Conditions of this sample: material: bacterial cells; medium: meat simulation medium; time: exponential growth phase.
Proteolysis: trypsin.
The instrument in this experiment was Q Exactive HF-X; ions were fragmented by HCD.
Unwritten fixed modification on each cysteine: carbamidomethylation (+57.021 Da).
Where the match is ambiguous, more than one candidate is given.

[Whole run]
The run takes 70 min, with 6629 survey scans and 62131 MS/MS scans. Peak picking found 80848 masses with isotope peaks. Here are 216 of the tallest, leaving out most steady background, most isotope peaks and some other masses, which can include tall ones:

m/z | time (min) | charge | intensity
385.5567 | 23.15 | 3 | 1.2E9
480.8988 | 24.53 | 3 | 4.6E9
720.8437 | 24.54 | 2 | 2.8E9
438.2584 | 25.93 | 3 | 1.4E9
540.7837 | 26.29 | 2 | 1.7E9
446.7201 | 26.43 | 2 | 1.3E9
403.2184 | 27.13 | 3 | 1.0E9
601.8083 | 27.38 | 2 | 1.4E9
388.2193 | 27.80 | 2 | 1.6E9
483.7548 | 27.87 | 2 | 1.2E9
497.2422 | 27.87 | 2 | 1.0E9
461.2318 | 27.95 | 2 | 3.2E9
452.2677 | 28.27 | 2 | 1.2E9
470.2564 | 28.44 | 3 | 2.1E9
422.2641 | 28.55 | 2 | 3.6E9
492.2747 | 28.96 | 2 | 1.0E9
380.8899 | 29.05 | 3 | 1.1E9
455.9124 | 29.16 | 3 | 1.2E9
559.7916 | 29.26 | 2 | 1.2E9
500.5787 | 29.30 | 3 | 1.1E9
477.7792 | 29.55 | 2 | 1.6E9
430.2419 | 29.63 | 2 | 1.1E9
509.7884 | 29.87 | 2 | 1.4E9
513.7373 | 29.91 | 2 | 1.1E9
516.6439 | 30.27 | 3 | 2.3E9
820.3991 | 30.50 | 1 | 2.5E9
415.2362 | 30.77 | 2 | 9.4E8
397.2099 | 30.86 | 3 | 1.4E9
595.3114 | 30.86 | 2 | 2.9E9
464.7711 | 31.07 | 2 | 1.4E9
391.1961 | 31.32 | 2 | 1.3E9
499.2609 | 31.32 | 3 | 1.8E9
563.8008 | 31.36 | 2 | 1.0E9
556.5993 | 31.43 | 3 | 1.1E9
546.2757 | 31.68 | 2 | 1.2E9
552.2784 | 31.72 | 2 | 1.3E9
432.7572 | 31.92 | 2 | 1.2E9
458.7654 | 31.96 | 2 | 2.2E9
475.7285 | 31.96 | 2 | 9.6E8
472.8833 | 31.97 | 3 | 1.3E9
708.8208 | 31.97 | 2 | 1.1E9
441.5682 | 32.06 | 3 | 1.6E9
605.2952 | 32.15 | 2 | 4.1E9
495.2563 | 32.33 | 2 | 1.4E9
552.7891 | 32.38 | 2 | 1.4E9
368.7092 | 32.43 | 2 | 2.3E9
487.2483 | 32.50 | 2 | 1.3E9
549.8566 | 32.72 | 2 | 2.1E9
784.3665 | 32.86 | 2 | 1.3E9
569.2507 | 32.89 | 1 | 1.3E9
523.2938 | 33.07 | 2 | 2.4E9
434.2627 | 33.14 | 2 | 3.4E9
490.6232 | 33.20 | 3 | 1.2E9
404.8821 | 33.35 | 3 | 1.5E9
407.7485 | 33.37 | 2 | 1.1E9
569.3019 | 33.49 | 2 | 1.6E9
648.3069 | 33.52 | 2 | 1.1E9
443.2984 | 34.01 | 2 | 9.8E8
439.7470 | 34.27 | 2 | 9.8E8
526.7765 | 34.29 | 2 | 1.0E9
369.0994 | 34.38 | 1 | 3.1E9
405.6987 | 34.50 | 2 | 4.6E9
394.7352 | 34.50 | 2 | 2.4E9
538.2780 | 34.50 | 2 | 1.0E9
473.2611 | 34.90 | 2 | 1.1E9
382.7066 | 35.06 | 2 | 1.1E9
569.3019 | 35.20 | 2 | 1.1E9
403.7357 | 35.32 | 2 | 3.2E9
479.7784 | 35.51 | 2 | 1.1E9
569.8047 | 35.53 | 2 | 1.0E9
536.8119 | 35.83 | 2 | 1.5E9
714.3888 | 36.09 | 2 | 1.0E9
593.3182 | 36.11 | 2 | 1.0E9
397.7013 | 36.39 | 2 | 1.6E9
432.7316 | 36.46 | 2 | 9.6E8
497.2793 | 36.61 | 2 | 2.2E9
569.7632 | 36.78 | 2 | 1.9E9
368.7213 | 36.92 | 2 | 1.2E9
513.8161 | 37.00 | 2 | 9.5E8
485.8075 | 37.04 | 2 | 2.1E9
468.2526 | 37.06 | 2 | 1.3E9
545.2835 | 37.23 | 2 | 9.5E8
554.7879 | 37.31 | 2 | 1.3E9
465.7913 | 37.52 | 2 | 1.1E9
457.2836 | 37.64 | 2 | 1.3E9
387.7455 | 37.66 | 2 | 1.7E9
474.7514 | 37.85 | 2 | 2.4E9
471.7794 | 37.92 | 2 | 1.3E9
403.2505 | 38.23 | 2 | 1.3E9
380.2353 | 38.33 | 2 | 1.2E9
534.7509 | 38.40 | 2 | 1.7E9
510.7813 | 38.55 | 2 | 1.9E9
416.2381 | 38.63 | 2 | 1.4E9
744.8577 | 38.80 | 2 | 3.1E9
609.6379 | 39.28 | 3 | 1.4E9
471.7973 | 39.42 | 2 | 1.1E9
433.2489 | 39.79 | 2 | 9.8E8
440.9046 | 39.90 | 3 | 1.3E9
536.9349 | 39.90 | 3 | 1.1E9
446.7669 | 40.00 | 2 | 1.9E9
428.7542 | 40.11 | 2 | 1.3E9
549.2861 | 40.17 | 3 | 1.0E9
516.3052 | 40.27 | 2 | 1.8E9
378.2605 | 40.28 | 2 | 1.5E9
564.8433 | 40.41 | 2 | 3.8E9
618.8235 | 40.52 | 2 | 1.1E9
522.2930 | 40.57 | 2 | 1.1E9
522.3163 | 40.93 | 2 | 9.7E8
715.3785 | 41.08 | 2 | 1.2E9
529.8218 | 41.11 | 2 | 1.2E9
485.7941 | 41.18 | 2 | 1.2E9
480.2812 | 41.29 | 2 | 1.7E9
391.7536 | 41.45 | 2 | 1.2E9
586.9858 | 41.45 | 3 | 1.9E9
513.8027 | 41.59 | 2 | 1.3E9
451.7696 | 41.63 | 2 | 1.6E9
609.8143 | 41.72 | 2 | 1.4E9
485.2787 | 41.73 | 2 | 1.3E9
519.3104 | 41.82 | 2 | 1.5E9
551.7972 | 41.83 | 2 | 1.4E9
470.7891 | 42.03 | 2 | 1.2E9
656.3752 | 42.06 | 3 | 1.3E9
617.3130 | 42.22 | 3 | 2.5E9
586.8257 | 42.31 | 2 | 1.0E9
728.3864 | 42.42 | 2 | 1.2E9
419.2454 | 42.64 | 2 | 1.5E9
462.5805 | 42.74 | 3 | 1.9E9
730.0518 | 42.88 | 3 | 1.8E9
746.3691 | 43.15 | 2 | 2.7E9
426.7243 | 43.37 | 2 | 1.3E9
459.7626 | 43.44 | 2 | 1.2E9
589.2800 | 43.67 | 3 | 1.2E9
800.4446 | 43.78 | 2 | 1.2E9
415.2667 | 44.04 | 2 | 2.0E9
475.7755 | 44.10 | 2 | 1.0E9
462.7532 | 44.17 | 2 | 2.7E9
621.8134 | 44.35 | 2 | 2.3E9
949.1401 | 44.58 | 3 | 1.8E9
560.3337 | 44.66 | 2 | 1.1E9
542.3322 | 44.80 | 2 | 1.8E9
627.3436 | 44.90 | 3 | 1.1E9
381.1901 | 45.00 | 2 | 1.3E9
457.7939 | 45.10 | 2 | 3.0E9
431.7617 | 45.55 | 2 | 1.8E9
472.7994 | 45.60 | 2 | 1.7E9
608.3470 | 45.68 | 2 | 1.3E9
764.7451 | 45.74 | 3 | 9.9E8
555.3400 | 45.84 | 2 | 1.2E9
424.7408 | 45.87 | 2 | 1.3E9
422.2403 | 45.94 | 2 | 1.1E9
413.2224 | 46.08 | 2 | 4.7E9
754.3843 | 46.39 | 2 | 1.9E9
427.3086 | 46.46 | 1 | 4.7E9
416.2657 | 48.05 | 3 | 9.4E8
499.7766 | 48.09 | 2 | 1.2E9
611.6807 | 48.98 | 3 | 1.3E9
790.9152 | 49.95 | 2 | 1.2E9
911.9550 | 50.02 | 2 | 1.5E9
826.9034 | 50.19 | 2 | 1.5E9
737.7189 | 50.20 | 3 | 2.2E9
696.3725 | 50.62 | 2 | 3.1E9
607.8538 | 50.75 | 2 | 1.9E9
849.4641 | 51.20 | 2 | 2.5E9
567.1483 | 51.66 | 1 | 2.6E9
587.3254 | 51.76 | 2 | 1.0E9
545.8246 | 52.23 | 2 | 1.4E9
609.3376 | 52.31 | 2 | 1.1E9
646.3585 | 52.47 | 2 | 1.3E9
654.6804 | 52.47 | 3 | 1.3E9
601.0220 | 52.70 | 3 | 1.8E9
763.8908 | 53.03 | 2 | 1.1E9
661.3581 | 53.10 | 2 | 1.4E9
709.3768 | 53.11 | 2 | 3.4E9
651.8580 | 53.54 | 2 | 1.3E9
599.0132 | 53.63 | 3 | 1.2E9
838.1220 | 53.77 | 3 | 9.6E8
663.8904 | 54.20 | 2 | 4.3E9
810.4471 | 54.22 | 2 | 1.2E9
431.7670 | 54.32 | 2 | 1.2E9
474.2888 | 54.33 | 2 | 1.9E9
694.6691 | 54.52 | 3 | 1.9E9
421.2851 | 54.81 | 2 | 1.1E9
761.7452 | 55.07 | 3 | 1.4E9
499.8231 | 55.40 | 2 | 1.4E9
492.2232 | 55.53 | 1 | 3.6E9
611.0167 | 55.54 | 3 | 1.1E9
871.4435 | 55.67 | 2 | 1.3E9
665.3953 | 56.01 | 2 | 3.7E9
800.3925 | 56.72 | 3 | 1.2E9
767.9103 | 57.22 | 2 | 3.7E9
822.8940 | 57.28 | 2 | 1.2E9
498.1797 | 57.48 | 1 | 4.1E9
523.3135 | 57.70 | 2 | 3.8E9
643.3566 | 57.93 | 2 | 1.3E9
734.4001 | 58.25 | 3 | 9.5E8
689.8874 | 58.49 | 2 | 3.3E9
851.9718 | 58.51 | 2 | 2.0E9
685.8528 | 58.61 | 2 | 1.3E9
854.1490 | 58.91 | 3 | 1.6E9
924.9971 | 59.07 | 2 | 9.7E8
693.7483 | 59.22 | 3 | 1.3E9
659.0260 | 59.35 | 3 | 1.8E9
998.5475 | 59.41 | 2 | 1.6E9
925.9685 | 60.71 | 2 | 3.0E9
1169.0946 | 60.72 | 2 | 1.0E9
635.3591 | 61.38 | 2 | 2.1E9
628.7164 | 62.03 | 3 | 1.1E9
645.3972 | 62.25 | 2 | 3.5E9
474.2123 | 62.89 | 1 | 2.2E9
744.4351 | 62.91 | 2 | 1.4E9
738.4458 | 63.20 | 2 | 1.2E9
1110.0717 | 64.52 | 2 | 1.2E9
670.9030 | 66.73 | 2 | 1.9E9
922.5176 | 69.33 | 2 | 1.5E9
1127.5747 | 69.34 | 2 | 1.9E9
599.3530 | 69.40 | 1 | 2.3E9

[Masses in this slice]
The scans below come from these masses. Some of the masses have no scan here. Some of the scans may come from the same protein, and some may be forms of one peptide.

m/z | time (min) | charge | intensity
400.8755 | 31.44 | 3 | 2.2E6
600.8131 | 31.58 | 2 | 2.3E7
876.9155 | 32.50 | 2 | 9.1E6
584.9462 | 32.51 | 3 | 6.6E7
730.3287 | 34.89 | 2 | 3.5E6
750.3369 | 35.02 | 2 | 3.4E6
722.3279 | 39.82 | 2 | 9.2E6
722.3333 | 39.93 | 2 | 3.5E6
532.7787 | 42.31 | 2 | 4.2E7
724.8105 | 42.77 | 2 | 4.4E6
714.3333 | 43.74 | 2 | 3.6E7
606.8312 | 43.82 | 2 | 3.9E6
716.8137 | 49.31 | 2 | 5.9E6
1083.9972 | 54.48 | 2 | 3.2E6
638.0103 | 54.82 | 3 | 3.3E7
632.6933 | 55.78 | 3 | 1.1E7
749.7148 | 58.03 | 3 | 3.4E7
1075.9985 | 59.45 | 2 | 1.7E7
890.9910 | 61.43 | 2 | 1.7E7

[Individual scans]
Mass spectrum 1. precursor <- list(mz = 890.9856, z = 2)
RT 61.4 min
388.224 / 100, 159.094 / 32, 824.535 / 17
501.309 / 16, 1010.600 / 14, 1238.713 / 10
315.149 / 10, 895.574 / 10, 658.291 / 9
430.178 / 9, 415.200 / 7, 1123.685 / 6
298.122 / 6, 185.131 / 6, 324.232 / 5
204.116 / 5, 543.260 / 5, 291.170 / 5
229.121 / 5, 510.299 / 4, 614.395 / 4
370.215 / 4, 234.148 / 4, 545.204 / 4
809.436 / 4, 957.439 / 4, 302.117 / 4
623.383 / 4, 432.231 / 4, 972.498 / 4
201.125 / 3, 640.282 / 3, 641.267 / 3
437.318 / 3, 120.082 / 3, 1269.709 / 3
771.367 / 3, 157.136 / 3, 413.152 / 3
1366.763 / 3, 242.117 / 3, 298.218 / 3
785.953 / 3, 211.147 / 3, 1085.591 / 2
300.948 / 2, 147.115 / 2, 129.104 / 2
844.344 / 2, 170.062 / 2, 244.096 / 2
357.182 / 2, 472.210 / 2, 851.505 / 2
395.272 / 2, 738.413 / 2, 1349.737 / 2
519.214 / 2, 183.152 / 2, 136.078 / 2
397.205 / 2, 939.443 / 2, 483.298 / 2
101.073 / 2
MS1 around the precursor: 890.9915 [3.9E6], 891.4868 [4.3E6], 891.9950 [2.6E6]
Fragment annotation:
y_4+: 388.22
W immonium: 159.09
y_8+: 824.54
y_5+: 501.31
y_10+: 1010.60
y_12+: 1238.71
internal-WQ: 315.15
y_9+: 895.57
b_5+: 658.29
internal-DWQ: 430.18
b_3+: 415.20
y_11+: 1123.69
internal-PII: 324.23
b_4+: 543.26
y_3+: 291.17
b_2+: 229.12
y_6+: 614.40
y_4-H2O+: 370.22
y_2+: 234.15
internal-DWQD: 545.20
b_8+: 957.44
internal-DW: 302.12
a_2+: 201.13
b_5-H2O+: 640.28
b_5-NH3+: 641.27
internal-PIII: 437.32
y_13+: 1366.76
internal-PGS: 242.12
internal-PI: 211.15
y_1+: 147.12
y_1-H2O+: 129.10
internal-QD: 244.10
internal-QDL: 357.18
internal-QDLD: 472.21
internal-APII: 395.27
y_13-NH3+: 1349.74
internal-PI-CO: 183.15
y_5-H2O+: 483.30
Q immonium: 101.07
Top hit: LDWQDLDAPIIIPGSK
Probability correct: 90%

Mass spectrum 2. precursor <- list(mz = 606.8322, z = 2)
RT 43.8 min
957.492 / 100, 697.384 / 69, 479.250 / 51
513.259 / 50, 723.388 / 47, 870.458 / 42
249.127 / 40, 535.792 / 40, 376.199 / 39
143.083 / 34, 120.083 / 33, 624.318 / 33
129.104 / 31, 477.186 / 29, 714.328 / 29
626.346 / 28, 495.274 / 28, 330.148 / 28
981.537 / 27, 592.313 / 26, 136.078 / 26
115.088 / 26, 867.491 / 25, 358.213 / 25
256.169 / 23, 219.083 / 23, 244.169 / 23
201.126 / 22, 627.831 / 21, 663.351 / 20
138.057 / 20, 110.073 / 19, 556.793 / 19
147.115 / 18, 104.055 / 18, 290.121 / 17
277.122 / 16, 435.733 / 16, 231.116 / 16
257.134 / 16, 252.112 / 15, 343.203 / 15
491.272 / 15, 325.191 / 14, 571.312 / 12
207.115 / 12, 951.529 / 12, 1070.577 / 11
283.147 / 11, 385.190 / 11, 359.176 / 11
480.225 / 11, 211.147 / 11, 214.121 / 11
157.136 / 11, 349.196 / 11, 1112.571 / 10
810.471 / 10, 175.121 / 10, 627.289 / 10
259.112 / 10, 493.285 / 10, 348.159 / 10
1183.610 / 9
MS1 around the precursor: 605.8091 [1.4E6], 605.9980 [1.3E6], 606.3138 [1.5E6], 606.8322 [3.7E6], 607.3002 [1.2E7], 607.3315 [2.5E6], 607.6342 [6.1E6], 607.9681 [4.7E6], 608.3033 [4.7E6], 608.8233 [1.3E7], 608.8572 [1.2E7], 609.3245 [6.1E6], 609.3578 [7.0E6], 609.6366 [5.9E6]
Fragment annotation: none
Top hit: unassigned

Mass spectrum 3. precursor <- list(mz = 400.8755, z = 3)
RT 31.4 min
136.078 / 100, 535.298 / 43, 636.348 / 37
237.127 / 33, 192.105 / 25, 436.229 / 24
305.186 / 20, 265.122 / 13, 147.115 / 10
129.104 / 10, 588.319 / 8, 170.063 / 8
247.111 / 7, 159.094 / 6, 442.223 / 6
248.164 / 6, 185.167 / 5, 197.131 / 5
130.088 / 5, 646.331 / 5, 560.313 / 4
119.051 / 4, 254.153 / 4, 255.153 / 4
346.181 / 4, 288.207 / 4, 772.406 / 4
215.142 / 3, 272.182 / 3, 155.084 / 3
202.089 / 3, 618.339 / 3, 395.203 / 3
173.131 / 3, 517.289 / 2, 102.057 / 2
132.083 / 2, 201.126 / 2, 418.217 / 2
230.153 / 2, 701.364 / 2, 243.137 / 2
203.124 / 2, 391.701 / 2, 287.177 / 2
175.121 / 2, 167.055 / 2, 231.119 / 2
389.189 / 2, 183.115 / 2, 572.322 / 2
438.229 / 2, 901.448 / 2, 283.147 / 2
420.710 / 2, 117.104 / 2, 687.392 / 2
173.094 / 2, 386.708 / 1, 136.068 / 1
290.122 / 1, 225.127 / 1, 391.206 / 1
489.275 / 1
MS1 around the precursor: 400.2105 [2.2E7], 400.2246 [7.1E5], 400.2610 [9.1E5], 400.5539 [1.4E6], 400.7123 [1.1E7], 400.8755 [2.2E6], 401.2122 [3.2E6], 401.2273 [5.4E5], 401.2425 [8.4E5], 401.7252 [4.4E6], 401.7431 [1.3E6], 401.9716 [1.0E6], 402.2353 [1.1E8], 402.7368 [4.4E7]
Fragment annotation:
y_1+: 147.12
y_1-H2O+: 129.10
W immonium: 159.09
y_8-H2O++: 442.22
y_1-NH3+: 130.09
y_7+: 772.41
a_2+: 272.18
prec-NH3+++: 395.20
E immonium: 102.06
y_6+: 701.36
y_5+: 572.32
y_8+: 901.45
y_7++: 386.71
Top hit: WIEAEDRPGK
Probability correct: 90%
Likely also present: YTVMGTK [z=2] - y_2+ 248.16, b_2+ 265.12, y_3+ 305.19, y_4+ 436.23, y_5+ 535.30, y_6+ 636.35

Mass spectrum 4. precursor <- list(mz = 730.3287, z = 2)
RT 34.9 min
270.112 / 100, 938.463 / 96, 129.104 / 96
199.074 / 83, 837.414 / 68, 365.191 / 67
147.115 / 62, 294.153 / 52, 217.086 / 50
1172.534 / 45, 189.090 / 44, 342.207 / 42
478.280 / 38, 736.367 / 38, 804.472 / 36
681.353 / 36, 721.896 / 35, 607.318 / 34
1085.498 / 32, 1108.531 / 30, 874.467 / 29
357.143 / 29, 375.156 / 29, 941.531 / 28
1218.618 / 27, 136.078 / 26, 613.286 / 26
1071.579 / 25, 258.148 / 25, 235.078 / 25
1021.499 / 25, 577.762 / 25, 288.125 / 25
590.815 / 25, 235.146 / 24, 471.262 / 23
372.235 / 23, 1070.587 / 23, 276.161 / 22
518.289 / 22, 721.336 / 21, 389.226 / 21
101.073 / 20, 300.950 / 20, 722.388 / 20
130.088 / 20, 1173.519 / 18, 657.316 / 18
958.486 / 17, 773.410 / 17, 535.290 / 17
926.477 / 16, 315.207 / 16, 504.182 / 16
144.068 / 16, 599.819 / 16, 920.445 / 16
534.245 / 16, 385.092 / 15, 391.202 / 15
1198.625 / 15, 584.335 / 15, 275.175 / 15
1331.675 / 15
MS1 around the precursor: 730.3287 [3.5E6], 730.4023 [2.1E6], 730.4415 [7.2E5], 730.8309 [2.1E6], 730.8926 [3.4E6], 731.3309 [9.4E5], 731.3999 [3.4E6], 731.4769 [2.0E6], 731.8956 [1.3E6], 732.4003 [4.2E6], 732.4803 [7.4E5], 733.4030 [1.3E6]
Fragment annotation:
b_3-H2O+: 270.11
y_8+: 938.46
y_1-H2O+: 129.10
b_2-H2O+: 199.07
y_7+: 837.41
y_3+: 365.19
y_1+: 147.12
y_2+: 294.15
b_2+: 217.09
y_10+: 1172.53
a_2+: 189.09
y_4+: 478.28
y_6+: 736.37
y_5+: 607.32
y_9+: 1085.50
y_10-CH4SO+: 1108.53
y_8-CH4SO+: 874.47
b_4-H2O+: 357.14
b_4+: 375.16
y_11-H2O++: 613.29
internal-SM(+15.99): 235.08
y_9-CH4SO+: 1021.50
y_10-H2O++: 577.76
b_3+: 288.13
y_1-NH3+: 130.09
y_7-CH4SO+: 773.41
b_5-H2O+: 504.18
y_8-H2O+: 920.45
y_9-H2O++: 534.25
Top hit: DTASM(+15.99)TTEELAM(+15.99)K
Probability correct: 99%
Likely also present: VYQEHGVLYGPAK [z=2] - y_3+ 315.21, b_3+ 391.20, y_8+ 804.47, y_9+ 941.53

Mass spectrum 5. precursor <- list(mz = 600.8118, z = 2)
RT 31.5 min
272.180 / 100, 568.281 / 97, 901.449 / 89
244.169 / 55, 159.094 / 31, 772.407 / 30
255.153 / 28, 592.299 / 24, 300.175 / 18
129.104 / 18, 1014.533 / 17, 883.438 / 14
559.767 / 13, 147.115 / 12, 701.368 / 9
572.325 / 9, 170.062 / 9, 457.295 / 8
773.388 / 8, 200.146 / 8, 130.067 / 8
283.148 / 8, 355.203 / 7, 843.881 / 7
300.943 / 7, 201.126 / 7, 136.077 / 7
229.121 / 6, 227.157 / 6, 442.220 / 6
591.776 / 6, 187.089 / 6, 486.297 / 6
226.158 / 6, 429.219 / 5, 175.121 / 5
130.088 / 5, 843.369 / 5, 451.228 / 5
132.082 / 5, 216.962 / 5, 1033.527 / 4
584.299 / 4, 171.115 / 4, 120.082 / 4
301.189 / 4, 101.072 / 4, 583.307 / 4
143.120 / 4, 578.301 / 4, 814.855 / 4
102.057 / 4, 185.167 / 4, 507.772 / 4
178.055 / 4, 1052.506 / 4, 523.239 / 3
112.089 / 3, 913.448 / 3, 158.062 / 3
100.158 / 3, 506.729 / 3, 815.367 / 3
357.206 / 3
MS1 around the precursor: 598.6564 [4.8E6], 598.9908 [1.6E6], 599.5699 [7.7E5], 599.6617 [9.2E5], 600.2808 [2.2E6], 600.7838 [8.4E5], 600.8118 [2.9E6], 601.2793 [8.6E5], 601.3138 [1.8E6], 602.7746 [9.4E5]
The same neutral mass as scan 3, at another charge and at about the same time. The peaks in common include that scan's y_1+, y_5+, y_6+, y_7+ and y_8+.
Fragment annotation:
a_2+: 272.18
y_8+: 901.45
W immonium: 159.09
y_7+: 772.41
prec-NH3++: 592.30
b_2+: 300.18
y_1-H2O+: 129.10
y_9+: 1014.53
y_8-H2O+: 883.44
y_1+: 147.12
y_6+: 701.37
y_5+: 572.33
y_4+: 457.30
y_8-H2O++: 442.22
b_3+: 429.22
y_1-NH3+: 130.09
y_8++: 451.23
y_3+: 301.19
E immonium: 102.06
y_9++: 507.77
R-NH3 immonium: 112.09
Top hit: WIEAEDRPGK
Probability correct: 98%

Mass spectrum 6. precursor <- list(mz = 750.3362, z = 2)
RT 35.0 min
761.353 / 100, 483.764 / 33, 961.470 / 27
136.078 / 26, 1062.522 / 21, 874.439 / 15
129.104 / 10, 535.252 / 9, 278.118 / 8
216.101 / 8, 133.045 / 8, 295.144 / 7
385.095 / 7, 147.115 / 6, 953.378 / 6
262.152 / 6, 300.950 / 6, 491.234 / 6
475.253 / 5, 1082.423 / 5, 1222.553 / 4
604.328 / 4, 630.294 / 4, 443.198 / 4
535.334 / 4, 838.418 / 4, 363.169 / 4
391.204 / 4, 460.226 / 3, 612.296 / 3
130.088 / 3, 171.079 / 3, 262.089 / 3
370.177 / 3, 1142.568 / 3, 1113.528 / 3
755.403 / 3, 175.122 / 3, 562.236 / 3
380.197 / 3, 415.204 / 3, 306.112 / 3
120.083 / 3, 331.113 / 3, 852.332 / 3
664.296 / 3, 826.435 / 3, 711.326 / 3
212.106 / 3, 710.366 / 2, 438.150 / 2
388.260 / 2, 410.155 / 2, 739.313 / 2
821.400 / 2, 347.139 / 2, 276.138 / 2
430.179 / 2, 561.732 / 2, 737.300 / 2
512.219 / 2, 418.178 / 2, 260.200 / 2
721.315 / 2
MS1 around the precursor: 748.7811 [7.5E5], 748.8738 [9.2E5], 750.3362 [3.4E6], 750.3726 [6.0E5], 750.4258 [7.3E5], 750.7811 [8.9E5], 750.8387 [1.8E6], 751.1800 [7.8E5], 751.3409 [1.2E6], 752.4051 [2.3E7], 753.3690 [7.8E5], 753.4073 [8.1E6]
Fragment annotation:
y_7+: 761.35
y_9+: 961.47
Y immonium: 136.08
y_10+: 1062.52
y_8+: 874.44
y_5+: 535.25
b_3+: 278.12
C(cam) immonium: 133.05
y_2+: 262.15
y_11+: 1222.55
y_3+: 391.20
internal-CT: 262.09
y_1+: 175.12
y_6+: 664.30
a_7+: 711.33
b_4+: 438.15
a_4+: 410.16
b_7+: 739.31
b_7-H2O+: 721.32
Top hit: GGYCTSLPESGESR
Probability correct: 99%

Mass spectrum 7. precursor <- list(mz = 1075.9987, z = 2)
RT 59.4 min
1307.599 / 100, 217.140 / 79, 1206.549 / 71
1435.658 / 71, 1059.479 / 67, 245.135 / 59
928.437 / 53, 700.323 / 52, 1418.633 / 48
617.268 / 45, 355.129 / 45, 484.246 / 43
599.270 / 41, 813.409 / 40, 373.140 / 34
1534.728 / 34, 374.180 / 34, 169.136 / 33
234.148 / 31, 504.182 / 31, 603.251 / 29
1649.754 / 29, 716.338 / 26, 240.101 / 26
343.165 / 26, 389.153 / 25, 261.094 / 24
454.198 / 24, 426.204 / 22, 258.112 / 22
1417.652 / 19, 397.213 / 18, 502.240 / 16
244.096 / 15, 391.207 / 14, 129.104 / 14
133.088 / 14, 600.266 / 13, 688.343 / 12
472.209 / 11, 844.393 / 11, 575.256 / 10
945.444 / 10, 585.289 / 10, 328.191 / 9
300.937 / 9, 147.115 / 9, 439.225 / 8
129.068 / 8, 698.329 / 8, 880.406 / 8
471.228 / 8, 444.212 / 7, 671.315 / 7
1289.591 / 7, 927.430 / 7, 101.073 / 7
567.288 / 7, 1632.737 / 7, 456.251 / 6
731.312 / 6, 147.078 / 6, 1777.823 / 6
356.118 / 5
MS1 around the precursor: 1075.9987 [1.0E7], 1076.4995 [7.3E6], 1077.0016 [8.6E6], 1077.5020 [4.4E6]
Fragment annotation:
y_11+: 1307.60
a_2+: 217.14
y_10+: 1206.55
y_12+: 1435.66
y_9+: 1059.48
b_2+: 245.14
y_8+: 928.44
y_6+: 700.32
y_12-NH3+: 1418.63
b_5+: 617.27
internal-EQD-H2O: 355.13
y_4+: 484.25
y_5+: 599.27
y_7+: 813.41
internal-EQD: 373.14
y_13+: 1534.73
b_3+: 374.18
y_2+: 234.15
internal-MEQD: 504.18
y_14+: 1649.75
b_6+: 716.34
internal-EQ-H2O: 240.10
internal-QDV: 343.17
internal-MEQ: 389.15
internal-ME: 261.09
internal-EQ: 258.11
y_12-H2O+: 1417.65
y_3+: 397.21
b_4+: 502.24
internal-QD: 244.10
y_1-H2O+: 129.10
a_6+: 688.34
internal-EQDV: 472.21
b_7+: 844.39
b_8+: 945.44
y_1+: 147.12
b_6-H2O+: 698.33
y_15-H2O++: 880.41
internal-QDVQ: 471.23
internal-DVQT: 444.21
y_11-H2O+: 1289.59
b_8-H2O+: 927.43
Q immonium: 101.07
y_14-NH3+: 1632.74
y_15+: 1777.82
Top hit: IMEQDVQTFMDLTDSYSK
Probability correct: 99%

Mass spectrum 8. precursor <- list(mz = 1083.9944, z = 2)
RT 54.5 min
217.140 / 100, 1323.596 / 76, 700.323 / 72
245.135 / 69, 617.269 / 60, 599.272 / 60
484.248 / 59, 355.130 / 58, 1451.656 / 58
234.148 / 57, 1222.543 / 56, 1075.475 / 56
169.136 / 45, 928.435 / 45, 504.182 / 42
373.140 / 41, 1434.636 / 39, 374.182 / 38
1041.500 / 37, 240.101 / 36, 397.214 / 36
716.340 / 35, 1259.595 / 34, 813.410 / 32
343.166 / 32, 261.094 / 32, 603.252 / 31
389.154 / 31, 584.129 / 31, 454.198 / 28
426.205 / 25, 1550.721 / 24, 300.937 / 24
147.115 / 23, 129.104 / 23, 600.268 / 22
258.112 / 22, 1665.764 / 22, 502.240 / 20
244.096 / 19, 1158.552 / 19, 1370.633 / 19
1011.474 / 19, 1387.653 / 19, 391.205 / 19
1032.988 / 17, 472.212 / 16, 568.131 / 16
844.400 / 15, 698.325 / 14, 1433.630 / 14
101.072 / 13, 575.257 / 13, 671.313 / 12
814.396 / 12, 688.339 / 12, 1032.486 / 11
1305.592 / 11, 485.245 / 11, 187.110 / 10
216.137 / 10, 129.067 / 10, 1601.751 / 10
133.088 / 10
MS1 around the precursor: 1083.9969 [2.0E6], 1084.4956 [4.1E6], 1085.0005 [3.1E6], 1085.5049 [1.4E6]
Against scan 7, this peptide measures about 15.99 Da heavier. Shared peaks include scan 7's y_1+, y_2+, y_3+, y_4+, y_5+, y_6+, y_7+ and y_8+. Moved by the same mass: that scan's y_9+ to 1075.48, y_10+ to 1222.54, y_11+ to 1323.60, y_12+ to 1451.66, y_13+ to 1550.72.
Fragment annotation:
a_2+: 217.14
y_11+: 1323.60
y_6+: 700.32
b_2+: 245.14
b_5+: 617.27
y_5+: 599.27
y_4+: 484.25
internal-EQD-H2O: 355.13
y_12+: 1451.66
y_2+: 234.15
y_10+: 1222.54
y_9+: 1075.48
y_8+: 928.44
internal-MEQD: 504.18
internal-EQD: 373.14
y_12-NH3+: 1434.64
b_3+: 374.18
internal-EQ-H2O: 240.10
y_3+: 397.21
b_6+: 716.34
y_11-CH4SO+: 1259.60
y_7+: 813.41
internal-QDV: 343.17
internal-ME: 261.09
internal-MEQ: 389.15
y_13+: 1550.72
y_1+: 147.12
y_1-H2O+: 129.10
internal-EQ: 258.11
y_14+: 1665.76
b_4+: 502.24
internal-QD: 244.10
y_10-CH4SO+: 1158.55
y_9-CH4SO+: 1011.47
y_12-CH4SO+: 1387.65
internal-EQDV: 472.21
b_7+: 844.40
b_6-H2O+: 698.33
Q immonium: 101.07
a_6+: 688.34
y_11-H2O+: 1305.59
y_2-H2O+: 216.14
y_14-CH4SO+: 1601.75
Top hit: IMEQDVQTFM(+15.99)DLTDSYSK
Probability correct: 99%

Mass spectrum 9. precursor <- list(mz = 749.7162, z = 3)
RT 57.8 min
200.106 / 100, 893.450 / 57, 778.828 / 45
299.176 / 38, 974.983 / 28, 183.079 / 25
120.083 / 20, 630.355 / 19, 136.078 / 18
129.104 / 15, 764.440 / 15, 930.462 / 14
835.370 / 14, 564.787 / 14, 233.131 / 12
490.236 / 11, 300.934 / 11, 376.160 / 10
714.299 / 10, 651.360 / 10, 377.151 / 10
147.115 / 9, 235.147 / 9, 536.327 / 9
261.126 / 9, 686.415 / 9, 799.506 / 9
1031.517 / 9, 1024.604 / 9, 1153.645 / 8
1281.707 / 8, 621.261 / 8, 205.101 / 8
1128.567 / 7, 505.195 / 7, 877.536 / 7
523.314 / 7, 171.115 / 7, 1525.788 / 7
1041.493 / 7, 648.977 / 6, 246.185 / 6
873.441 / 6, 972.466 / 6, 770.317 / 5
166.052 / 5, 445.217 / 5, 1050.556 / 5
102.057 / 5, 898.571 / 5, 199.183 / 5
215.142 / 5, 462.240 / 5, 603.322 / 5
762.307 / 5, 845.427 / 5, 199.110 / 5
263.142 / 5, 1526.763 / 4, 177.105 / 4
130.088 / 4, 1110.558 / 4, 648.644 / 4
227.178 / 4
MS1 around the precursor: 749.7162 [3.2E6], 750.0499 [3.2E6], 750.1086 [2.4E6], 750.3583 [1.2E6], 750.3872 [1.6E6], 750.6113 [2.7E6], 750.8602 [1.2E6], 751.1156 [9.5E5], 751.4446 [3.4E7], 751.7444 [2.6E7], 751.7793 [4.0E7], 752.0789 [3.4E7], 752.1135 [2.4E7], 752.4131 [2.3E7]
Fragment annotation:
b_2+: 200.11
y_15++: 893.45
b_3+: 299.18
y_16++: 974.98
b_2-NH3+: 183.08
F immonium: 120.08
Y immonium: 136.08
y_1-H2O+: 129.10
y_6+: 764.44
internal-YP-CO: 233.13
internal-IDNF: 490.24
y_5+: 651.36
internal-DNF: 377.15
y_1+: 147.12
internal-VY-CO: 235.15
y_4+: 536.33
internal-YP: 261.13
y_8+: 1024.60
y_9+: 1153.65
y_11+: 1281.71
b_4-NH3+: 445.22
E immonium: 102.06
internal-II-CO: 199.18
b_4+: 462.24
internal-VY: 263.14
y_1-NH3+: 130.09
internal-II: 227.18
Top hit: AQVYPYDEGAEFIIDNFKK
Probability correct: 90%

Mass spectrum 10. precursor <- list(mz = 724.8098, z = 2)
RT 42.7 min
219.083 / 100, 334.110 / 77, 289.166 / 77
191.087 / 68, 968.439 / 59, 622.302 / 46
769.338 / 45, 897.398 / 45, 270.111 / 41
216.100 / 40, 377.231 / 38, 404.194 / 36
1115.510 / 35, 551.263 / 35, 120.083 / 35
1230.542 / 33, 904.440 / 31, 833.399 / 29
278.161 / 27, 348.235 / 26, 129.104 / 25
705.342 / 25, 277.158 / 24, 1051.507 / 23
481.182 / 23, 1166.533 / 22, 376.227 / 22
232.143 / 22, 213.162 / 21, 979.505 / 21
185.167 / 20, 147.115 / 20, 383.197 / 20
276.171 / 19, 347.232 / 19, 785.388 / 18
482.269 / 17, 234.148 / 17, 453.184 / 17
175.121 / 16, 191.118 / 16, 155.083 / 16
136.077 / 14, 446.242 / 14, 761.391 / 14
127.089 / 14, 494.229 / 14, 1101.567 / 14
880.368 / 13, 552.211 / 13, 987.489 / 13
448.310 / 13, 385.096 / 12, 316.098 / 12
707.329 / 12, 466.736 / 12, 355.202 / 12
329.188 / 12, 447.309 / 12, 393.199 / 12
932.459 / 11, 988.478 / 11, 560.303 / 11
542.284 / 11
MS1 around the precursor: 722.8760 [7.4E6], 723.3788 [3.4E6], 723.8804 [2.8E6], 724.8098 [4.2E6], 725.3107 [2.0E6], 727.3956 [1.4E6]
Fragment annotation:
b_2+: 219.08
b_3+: 334.11
y_2+: 289.17
a_2+: 191.09
y_8+: 968.44
y_5+: 622.30
y_6+: 769.34
y_7+: 897.40
b_3-CH4SO+: 270.11
y_3+: 404.19
y_9+: 1115.51
y_4+: 551.26
F immonium: 120.08
y_10+: 1230.54
y_8-CH4SO+: 904.44
y_7-CH4SO+: 833.40
y_6-CH4SO+: 705.34
y_9-CH4SO+: 1051.51
b_4+: 481.18
y_10-CH4SO+: 1166.53
a_4+: 453.18
y_1+: 175.12
b_2-CH4SO+: 155.08
y_7-NH3+: 880.37
b_3-H2O+: 316.10
Top hit: M(+15.99)ADFAQM(+15.99)AFDNR
Probability correct: 99%

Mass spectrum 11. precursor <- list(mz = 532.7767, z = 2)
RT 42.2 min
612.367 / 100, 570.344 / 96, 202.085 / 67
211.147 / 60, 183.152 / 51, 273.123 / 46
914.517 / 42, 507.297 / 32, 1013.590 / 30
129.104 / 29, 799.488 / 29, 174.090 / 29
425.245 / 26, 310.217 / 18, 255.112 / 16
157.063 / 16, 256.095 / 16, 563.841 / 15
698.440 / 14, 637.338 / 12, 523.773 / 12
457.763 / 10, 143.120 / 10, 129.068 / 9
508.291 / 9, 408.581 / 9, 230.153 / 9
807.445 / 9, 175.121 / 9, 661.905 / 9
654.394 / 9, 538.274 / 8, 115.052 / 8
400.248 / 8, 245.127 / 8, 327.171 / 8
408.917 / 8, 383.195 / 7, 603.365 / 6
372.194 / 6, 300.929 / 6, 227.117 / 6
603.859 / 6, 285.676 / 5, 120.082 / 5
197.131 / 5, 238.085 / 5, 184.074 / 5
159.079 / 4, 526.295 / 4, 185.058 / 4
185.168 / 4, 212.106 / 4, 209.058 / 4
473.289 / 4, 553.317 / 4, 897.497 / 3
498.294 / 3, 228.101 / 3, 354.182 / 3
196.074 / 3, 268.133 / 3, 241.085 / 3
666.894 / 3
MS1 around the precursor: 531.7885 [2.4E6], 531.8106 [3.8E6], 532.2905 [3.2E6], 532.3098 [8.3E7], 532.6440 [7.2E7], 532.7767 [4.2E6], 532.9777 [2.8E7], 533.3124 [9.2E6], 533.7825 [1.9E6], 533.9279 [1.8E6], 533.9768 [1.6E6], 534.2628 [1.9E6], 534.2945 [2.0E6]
Fragment annotation:
y_5+: 637.34
prec-H2O++: 523.77
y_7+: 807.45
y_1+: 175.12
F immonium: 120.08
b_2-NH3+: 241.09
Top hit: QEGIVSFER
Probability correct: 80%

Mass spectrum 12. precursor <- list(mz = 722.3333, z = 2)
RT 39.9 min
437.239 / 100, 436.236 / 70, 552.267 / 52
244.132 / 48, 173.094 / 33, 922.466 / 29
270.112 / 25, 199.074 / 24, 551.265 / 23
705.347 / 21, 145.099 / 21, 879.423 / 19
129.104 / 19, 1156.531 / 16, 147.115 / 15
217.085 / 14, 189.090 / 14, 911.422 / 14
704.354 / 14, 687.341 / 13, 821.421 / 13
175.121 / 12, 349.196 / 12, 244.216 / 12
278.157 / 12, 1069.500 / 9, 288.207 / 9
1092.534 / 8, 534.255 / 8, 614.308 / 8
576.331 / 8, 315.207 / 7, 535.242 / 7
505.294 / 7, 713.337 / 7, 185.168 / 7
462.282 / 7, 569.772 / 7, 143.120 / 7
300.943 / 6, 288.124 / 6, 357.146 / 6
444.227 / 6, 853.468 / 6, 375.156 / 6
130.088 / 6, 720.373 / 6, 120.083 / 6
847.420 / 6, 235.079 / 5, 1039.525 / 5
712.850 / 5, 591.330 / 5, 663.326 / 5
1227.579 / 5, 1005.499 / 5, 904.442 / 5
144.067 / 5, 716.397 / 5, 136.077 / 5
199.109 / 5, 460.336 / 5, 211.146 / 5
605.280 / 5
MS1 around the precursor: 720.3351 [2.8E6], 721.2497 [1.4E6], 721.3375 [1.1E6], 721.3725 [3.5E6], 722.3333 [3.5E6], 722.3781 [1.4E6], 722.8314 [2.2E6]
Relative to scan 4, the neutral mass is about 15.99 Da lighter. Recurring here: that scan's b_2+, b_3+, b_4+ and y_1+. Moved by the same mass: that scan's y_2+ to 278.16, y_3+ to 349.20, y_4+ to 462.28, y_5+ to 591.33, y_6+ to 720.37.
Fragment annotation:
y_8+: 922.47
b_3-H2O+: 270.11
b_2-H2O+: 199.07
y_1-H2O+: 129.10
y_10+: 1156.53
y_1+: 147.12
b_2+: 217.09
a_2+: 189.09
y_7+: 821.42
y_3+: 349.20
y_2+: 278.16
y_9+: 1069.50
y_10-CH4SO+: 1092.53
y_4+: 462.28
y_10-H2O++: 569.77
b_3+: 288.12
b_4-H2O+: 357.15
b_4+: 375.16
y_1-NH3+: 130.09
y_6+: 720.37
y_5+: 591.33
y_11+: 1227.58
y_11-H2O++: 605.28
Top hit: DTASM(+15.99)TTEELAMK
Probability correct: 99%

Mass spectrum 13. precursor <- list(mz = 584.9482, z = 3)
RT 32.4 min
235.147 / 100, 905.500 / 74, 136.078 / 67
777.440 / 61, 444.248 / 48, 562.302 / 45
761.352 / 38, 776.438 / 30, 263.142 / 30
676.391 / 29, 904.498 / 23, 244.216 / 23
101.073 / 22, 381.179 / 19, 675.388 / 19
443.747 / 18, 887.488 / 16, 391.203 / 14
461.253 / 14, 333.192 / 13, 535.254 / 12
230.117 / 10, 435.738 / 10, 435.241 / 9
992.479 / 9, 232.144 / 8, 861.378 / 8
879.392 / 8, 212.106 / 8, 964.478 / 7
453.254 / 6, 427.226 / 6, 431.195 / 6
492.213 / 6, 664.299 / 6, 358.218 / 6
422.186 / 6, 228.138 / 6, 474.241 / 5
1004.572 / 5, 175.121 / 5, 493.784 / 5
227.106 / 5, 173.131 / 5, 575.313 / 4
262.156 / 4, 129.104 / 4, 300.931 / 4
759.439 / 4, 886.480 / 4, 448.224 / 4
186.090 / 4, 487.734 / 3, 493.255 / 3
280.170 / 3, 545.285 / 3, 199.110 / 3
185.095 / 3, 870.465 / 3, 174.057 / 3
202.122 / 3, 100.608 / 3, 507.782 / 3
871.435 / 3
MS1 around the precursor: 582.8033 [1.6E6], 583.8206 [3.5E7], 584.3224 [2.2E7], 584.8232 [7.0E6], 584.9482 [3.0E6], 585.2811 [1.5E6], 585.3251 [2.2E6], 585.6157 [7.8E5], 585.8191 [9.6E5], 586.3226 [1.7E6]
Compared with scan 6, this peptide measures about 253.16 Da heavier. The peaks in common include scan 6's y_1+, y_2+, y_3+, y_5+, y_6+ and y_7+. Shifted by that mass: that scan's b_7+ to 992.48 (b_9+ here).
Fragment annotation:
Y immonium: 136.08
y_7+: 761.35
y_7++: 381.18
y_3+: 391.20
y_5+: 535.25
b_9+: 992.48
b_8-H2O+: 861.38
b_8+: 879.39
internal-PGG: 212.11
a_9+: 964.48
internal-SLPE: 427.23
y_4-NH3+: 431.20
y_6+: 664.30
y_1+: 175.12
y_2+: 262.16
y_4+: 448.22
b_9-H2O++: 487.73
Top hit: RPGGYCTSLPESGESR
Probability correct: 90%
Likely also present: YVQTLTQTGR [z=2] - y_2+ 232.14, b_2+ 263.14, y_3+ 333.19, y_4+ 461.25, y_5+ 562.30, y_6+ 675.39, y_7+ 776.44, y_8+ 904.50

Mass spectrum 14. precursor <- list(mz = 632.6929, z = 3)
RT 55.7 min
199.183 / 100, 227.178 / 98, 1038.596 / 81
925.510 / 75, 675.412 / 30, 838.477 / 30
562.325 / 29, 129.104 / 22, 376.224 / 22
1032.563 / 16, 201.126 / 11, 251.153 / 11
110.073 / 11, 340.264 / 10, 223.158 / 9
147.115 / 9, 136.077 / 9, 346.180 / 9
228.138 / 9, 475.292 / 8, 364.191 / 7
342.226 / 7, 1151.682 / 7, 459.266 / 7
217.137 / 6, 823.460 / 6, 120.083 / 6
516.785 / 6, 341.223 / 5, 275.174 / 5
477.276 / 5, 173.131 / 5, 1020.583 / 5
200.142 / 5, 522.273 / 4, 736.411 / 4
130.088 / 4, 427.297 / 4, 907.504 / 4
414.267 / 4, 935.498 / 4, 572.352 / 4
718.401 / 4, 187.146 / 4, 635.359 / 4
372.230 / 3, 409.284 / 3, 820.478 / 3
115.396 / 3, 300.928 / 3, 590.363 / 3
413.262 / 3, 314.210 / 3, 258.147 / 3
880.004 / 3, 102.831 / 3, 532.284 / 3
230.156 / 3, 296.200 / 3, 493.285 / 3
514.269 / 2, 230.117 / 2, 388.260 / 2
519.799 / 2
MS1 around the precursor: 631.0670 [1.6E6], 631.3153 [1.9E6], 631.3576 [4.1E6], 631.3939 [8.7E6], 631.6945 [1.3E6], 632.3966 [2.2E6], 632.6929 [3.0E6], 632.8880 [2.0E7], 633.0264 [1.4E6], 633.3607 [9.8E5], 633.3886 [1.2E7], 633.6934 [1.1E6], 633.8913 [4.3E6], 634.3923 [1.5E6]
Fragment annotation:
y_1-H2O+: 129.10
y_9+: 1032.56
b_2+: 251.15
H immonium: 110.07
a_2+: 223.16
y_1+: 147.12
y_15++: 823.46
F immonium: 120.08
y_9++: 516.79
b_5+: 522.27
b_7+: 736.41
y_1-NH3+: 130.09
b_7-H2O+: 718.40
b_6+: 635.36
y_7+: 820.48
y_16++: 880.00
y_4+: 388.26
Top hit: HLGVDLTKPDFWVAGIK
Probability correct: 90%
Likely also present: LLLSYLSVTQK [z=2] - b_2+ 227.18, y_2+ 275.17, b_3+ 340.26, y_3+ 376.22, b_4+ 427.30, y_4+ 475.29, y_5+ 562.33, b_5+ 590.36, y_6+ 675.41, y_7+ 838.48, y_8+ 925.51, y_9+ 1038.60, y_10+ 1151.68

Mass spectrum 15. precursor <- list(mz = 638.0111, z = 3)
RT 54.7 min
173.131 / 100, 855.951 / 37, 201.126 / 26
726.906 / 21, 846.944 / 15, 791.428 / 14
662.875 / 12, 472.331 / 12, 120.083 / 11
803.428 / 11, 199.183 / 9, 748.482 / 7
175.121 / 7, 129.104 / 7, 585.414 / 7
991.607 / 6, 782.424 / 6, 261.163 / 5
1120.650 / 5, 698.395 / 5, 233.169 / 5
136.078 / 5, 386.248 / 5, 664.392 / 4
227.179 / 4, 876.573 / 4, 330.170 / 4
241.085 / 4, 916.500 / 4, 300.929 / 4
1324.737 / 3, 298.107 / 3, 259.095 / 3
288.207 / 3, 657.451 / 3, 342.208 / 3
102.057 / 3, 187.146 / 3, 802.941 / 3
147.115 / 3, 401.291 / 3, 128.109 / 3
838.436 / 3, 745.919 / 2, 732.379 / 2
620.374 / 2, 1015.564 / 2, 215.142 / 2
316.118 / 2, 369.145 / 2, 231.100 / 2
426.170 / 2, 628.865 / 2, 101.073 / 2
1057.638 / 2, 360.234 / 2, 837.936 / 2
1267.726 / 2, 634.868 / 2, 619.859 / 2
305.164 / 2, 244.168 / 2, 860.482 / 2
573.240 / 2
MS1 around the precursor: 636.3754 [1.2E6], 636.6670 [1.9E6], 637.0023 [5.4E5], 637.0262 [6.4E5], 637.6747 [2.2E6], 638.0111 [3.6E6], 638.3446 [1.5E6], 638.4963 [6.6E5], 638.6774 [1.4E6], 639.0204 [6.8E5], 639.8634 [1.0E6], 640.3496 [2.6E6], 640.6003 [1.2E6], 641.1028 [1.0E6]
Fragment annotation:
a_2+: 173.13
y_15++: 855.95
b_2+: 201.13
y_13++: 726.91
y_15-H2O++: 846.94
y_14++: 791.43
y_11++: 662.88
y_4+: 472.33
F immonium: 120.08
internal-LL-CO: 199.18
y_6+: 748.48
y_1+: 175.12
y_5+: 585.41
y_8+: 991.61
y_14-H2O++: 782.42
y_9+: 1120.65
y_12++: 698.40
Y immonium: 136.08
internal-LL: 227.18
y_7+: 876.57
b_3+: 330.17
internal-EE-H2O: 241.09
y_11+: 1324.74
internal-EEG-H2O: 298.11
internal-EE: 259.10
y_2+: 288.21
E immonium: 102.06
y_3+: 401.29
internal-EEG: 316.12
internal-EE-CO: 231.10
y_10+: 1267.73
Top hit: SIEEGAGFEDKYIALLR via the M+1 peak
Probability correct: 99%

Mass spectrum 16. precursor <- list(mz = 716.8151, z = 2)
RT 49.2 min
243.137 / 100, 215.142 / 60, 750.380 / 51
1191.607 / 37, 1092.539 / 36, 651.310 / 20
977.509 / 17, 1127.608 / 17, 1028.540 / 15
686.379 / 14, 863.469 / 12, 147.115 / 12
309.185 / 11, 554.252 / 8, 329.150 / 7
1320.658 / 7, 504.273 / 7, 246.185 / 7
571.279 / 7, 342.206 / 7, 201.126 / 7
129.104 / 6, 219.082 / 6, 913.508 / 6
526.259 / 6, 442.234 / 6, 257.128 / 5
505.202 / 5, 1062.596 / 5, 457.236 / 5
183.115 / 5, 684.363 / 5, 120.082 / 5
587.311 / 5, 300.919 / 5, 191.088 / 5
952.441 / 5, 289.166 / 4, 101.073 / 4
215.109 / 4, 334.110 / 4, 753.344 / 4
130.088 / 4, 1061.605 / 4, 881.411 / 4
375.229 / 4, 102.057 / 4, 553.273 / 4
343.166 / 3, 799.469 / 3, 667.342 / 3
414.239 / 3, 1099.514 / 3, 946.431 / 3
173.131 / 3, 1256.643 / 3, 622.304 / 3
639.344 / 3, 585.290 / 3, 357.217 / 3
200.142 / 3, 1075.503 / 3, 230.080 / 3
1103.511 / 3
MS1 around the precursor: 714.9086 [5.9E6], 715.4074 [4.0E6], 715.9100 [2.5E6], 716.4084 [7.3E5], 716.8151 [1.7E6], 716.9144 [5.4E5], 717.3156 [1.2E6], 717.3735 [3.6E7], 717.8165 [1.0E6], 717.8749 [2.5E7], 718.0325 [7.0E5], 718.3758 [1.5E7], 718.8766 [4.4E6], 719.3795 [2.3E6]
Relative to scan 10, this peptide measures about 15.99 Da lighter. Shared peaks include that scan's b_2+, b_3+, y_2+ and y_5+. Moved by the same mass: that scan's y_6+ to 753.34, y_7+ to 881.41, y_8+ to 952.44, y_9+ to 1099.51.
Fragment annotation:
b_2+: 219.08
F immonium: 120.08
a_2+: 191.09
y_8+: 952.44
y_2+: 289.17
Q immonium: 101.07
b_3+: 334.11
y_6+: 753.34
y_7+: 881.41
y_9+: 1099.51
y_5+: 622.30
Top hit: M(+15.99)ADFAQMAFDNR
Probability correct: 90%
Likely also present: IEVDNIVM(+15.99)EEVK [z=2] - y_1+ 147.12, b_2+ 243.14, y_2+ 246.19, b_3+ 342.21, y_3+ 375.23, b_4+ 457.24, y_4+ 504.27, b_5+ 571.28, y_5+ 651.31, b_6+ 684.36, y_6+ 750.38, y_7+ 863.47, y_8+ 977.51, y_9+ 1092.54, y_10+ 1191.61, y_11+ 1320.66

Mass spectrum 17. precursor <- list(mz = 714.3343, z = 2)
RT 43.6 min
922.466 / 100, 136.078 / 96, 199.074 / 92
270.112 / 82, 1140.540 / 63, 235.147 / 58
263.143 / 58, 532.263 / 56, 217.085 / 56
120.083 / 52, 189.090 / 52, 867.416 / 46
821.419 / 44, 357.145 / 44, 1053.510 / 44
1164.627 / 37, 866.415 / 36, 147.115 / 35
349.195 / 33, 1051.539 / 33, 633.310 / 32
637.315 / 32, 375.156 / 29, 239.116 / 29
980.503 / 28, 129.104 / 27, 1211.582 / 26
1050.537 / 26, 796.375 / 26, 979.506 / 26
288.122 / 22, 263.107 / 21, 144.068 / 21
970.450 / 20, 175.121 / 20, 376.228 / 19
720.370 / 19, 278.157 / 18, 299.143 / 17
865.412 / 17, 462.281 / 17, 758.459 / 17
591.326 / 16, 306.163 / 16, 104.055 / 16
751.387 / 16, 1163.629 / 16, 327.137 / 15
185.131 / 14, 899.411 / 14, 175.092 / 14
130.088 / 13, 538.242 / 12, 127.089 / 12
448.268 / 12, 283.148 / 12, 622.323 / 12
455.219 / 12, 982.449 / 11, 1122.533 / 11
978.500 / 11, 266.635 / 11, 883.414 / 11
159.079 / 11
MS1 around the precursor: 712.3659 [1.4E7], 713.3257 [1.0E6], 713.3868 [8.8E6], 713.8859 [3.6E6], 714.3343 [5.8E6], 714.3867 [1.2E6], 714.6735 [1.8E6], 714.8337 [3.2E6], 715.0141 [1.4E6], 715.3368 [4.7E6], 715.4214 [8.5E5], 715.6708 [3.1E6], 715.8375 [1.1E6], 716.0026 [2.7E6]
Compared with scan 12, this peptide measures about 16.00 Da lighter. Shared peaks include that scan's y_1+, y_2+, y_3+, y_4+, y_5+, y_6+, y_7+ and y_8+. Moved by the same mass: that scan's y_9+ to 1053.51, y_10+ to 1140.54, y_11+ to 1211.58.
Fragment annotation:
y_8+: 922.47
b_2-H2O+: 199.07
b_3-H2O+: 270.11
y_10+: 1140.54
b_2+: 217.09
a_2+: 189.09
y_7+: 821.42
b_4-H2O+: 357.15
y_9+: 1053.51
y_1+: 147.12
y_3+: 349.20
b_4+: 375.16
y_1-H2O+: 129.10
y_11+: 1211.58
b_3+: 288.12
y_6+: 720.37
y_2+: 278.16
y_4+: 462.28
y_5+: 591.33
M immonium: 104.06
internal-LA: 185.13
y_1-NH3+: 130.09
y_10-H2O+: 1122.53
internal-AS: 159.08
Top hit: DTASMTTEELAMK
Probability correct: 99%

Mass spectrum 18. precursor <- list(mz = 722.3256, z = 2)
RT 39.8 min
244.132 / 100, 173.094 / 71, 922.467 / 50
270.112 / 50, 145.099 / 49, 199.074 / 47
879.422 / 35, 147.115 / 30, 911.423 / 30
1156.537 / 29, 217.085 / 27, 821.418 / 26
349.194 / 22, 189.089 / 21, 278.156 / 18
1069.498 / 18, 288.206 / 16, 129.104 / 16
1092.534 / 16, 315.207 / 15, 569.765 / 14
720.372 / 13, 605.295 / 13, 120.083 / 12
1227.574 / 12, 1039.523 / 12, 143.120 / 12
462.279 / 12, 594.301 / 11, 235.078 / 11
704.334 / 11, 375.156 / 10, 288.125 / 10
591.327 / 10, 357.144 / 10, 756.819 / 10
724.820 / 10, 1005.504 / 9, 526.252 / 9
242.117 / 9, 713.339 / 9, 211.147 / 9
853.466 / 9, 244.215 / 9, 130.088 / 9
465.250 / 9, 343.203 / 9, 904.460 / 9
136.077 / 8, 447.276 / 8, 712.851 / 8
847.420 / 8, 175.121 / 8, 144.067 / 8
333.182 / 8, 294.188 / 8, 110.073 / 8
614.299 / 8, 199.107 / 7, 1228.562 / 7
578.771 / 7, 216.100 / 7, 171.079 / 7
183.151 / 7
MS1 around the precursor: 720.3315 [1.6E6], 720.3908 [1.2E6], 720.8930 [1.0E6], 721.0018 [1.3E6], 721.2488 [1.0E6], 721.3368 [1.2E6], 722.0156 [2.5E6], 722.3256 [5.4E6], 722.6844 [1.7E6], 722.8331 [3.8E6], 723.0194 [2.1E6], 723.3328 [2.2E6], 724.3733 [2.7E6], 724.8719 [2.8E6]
Same precursor as scan 12 and at about the same time. Shared peaks include that scan's y_4+, y_5+, y_6+, y_7+, y_8+, y_9+, y_10+ and y_11+.
Fragment annotation:
internal-TA: 173.09
y_8+: 922.47
b_3-H2O+: 270.11
internal-TA-CO: 145.10
b_2-H2O+: 199.07
y_1+: 147.12
y_10+: 1156.54
b_2+: 217.09
y_7+: 821.42
y_3+: 349.19
a_2+: 189.09
y_2+: 278.16
y_9+: 1069.50
y_1-H2O+: 129.10
y_10-CH4SO+: 1092.53
y_10-H2O++: 569.77
y_6+: 720.37
y_11+: 1227.57
y_4+: 462.28
internal-SM(+15.99): 235.08
b_4+: 375.16
b_3+: 288.13
y_5+: 591.33
b_4-H2O+: 357.14
y_9-CH4SO+: 1005.50
y_9-H2O++: 526.25
y_1-NH3+: 130.09
y_8-H2O+: 904.46
y_10++: 578.77
Top hit: DTASM(+15.99)TTEELAMK
Probability correct: 90%

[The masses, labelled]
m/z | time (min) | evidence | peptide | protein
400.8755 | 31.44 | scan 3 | WIEAEDRPGK | M3 family oligoendopeptidase (A0AAW9JS55)
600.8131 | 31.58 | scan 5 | WIEAEDRPGK | M3 family oligoendopeptidase (A0AAW9JS55)
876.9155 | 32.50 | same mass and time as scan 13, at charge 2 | RPGGYCTSLPESGESR | M3 family oligoendopeptidase (A0AAW9JS55)
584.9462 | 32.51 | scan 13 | RPGGYCTSLPESGESR | M3 family oligoendopeptidase (A0AAW9JS55)
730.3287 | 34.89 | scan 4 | DTASM(+15.99)TTEELAM(+15.99)K | M3 family oligoendopeptidase (A0AAW9JS55)
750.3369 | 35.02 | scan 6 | GGYCTSLPESGESR | M3 family oligoendopeptidase (A0AAW9JS55)
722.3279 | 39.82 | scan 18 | DTASM(+15.99)TTEELAMK | M3 family oligoendopeptidase (A0AAW9JS55)
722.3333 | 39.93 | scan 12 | DTASM(+15.99)TTEELAMK | M3 family oligoendopeptidase (A0AAW9JS55)
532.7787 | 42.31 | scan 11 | QEGIVSFER (uncertain) | M3 family oligoendopeptidase (A0AAW9JS55), if the peptide is right
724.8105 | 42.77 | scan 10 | M(+15.99)ADFAQM(+15.99)AFDNR | M3 family oligoendopeptidase (A0AAW9JS55)
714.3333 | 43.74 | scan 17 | DTASMTTEELAMK | M3 family oligoendopeptidase (A0AAW9JS55)
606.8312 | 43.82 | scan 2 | unknown | -
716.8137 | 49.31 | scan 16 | M(+15.99)ADFAQMAFDNR | M3 family oligoendopeptidase (A0AAW9JS55)
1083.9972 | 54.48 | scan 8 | IMEQDVQTFM(+15.99)DLTDSYSK | M3 family oligoendopeptidase (A0AAW9JS55)
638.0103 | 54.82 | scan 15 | SIEEGAGFEDKYIALLR via the M+1 peak | M3 family oligoendopeptidase (A0AAW9JS55)
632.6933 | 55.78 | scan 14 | HLGVDLTKPDFWVAGIK | M3 family oligoendopeptidase (A0AAW9JS55)
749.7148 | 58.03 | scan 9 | AQVYPYDEGAEFIIDNFKK | M3 family oligoendopeptidase (A0AAW9JS55)
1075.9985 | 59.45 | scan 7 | IMEQDVQTFMDLTDSYSK | M3 family oligoendopeptidase (A0AAW9JS55)
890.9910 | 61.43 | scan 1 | LDWQDLDAPIIIPGSK | M3 family oligoendopeptidase (A0AAW9JS55)

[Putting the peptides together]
- Scans 1, 3, 4, 5, 6, 7, 8, 9, 10, 12, 13, 14, 15, 16, 17 and 18: 10 peptides of M3 family oligoendopeptidase (RAK27_06750, A0AAW9JS55). These scans cover residues 297-331, 336-373 and 539-603 of its 603 residues. Scan 11 may belong here too.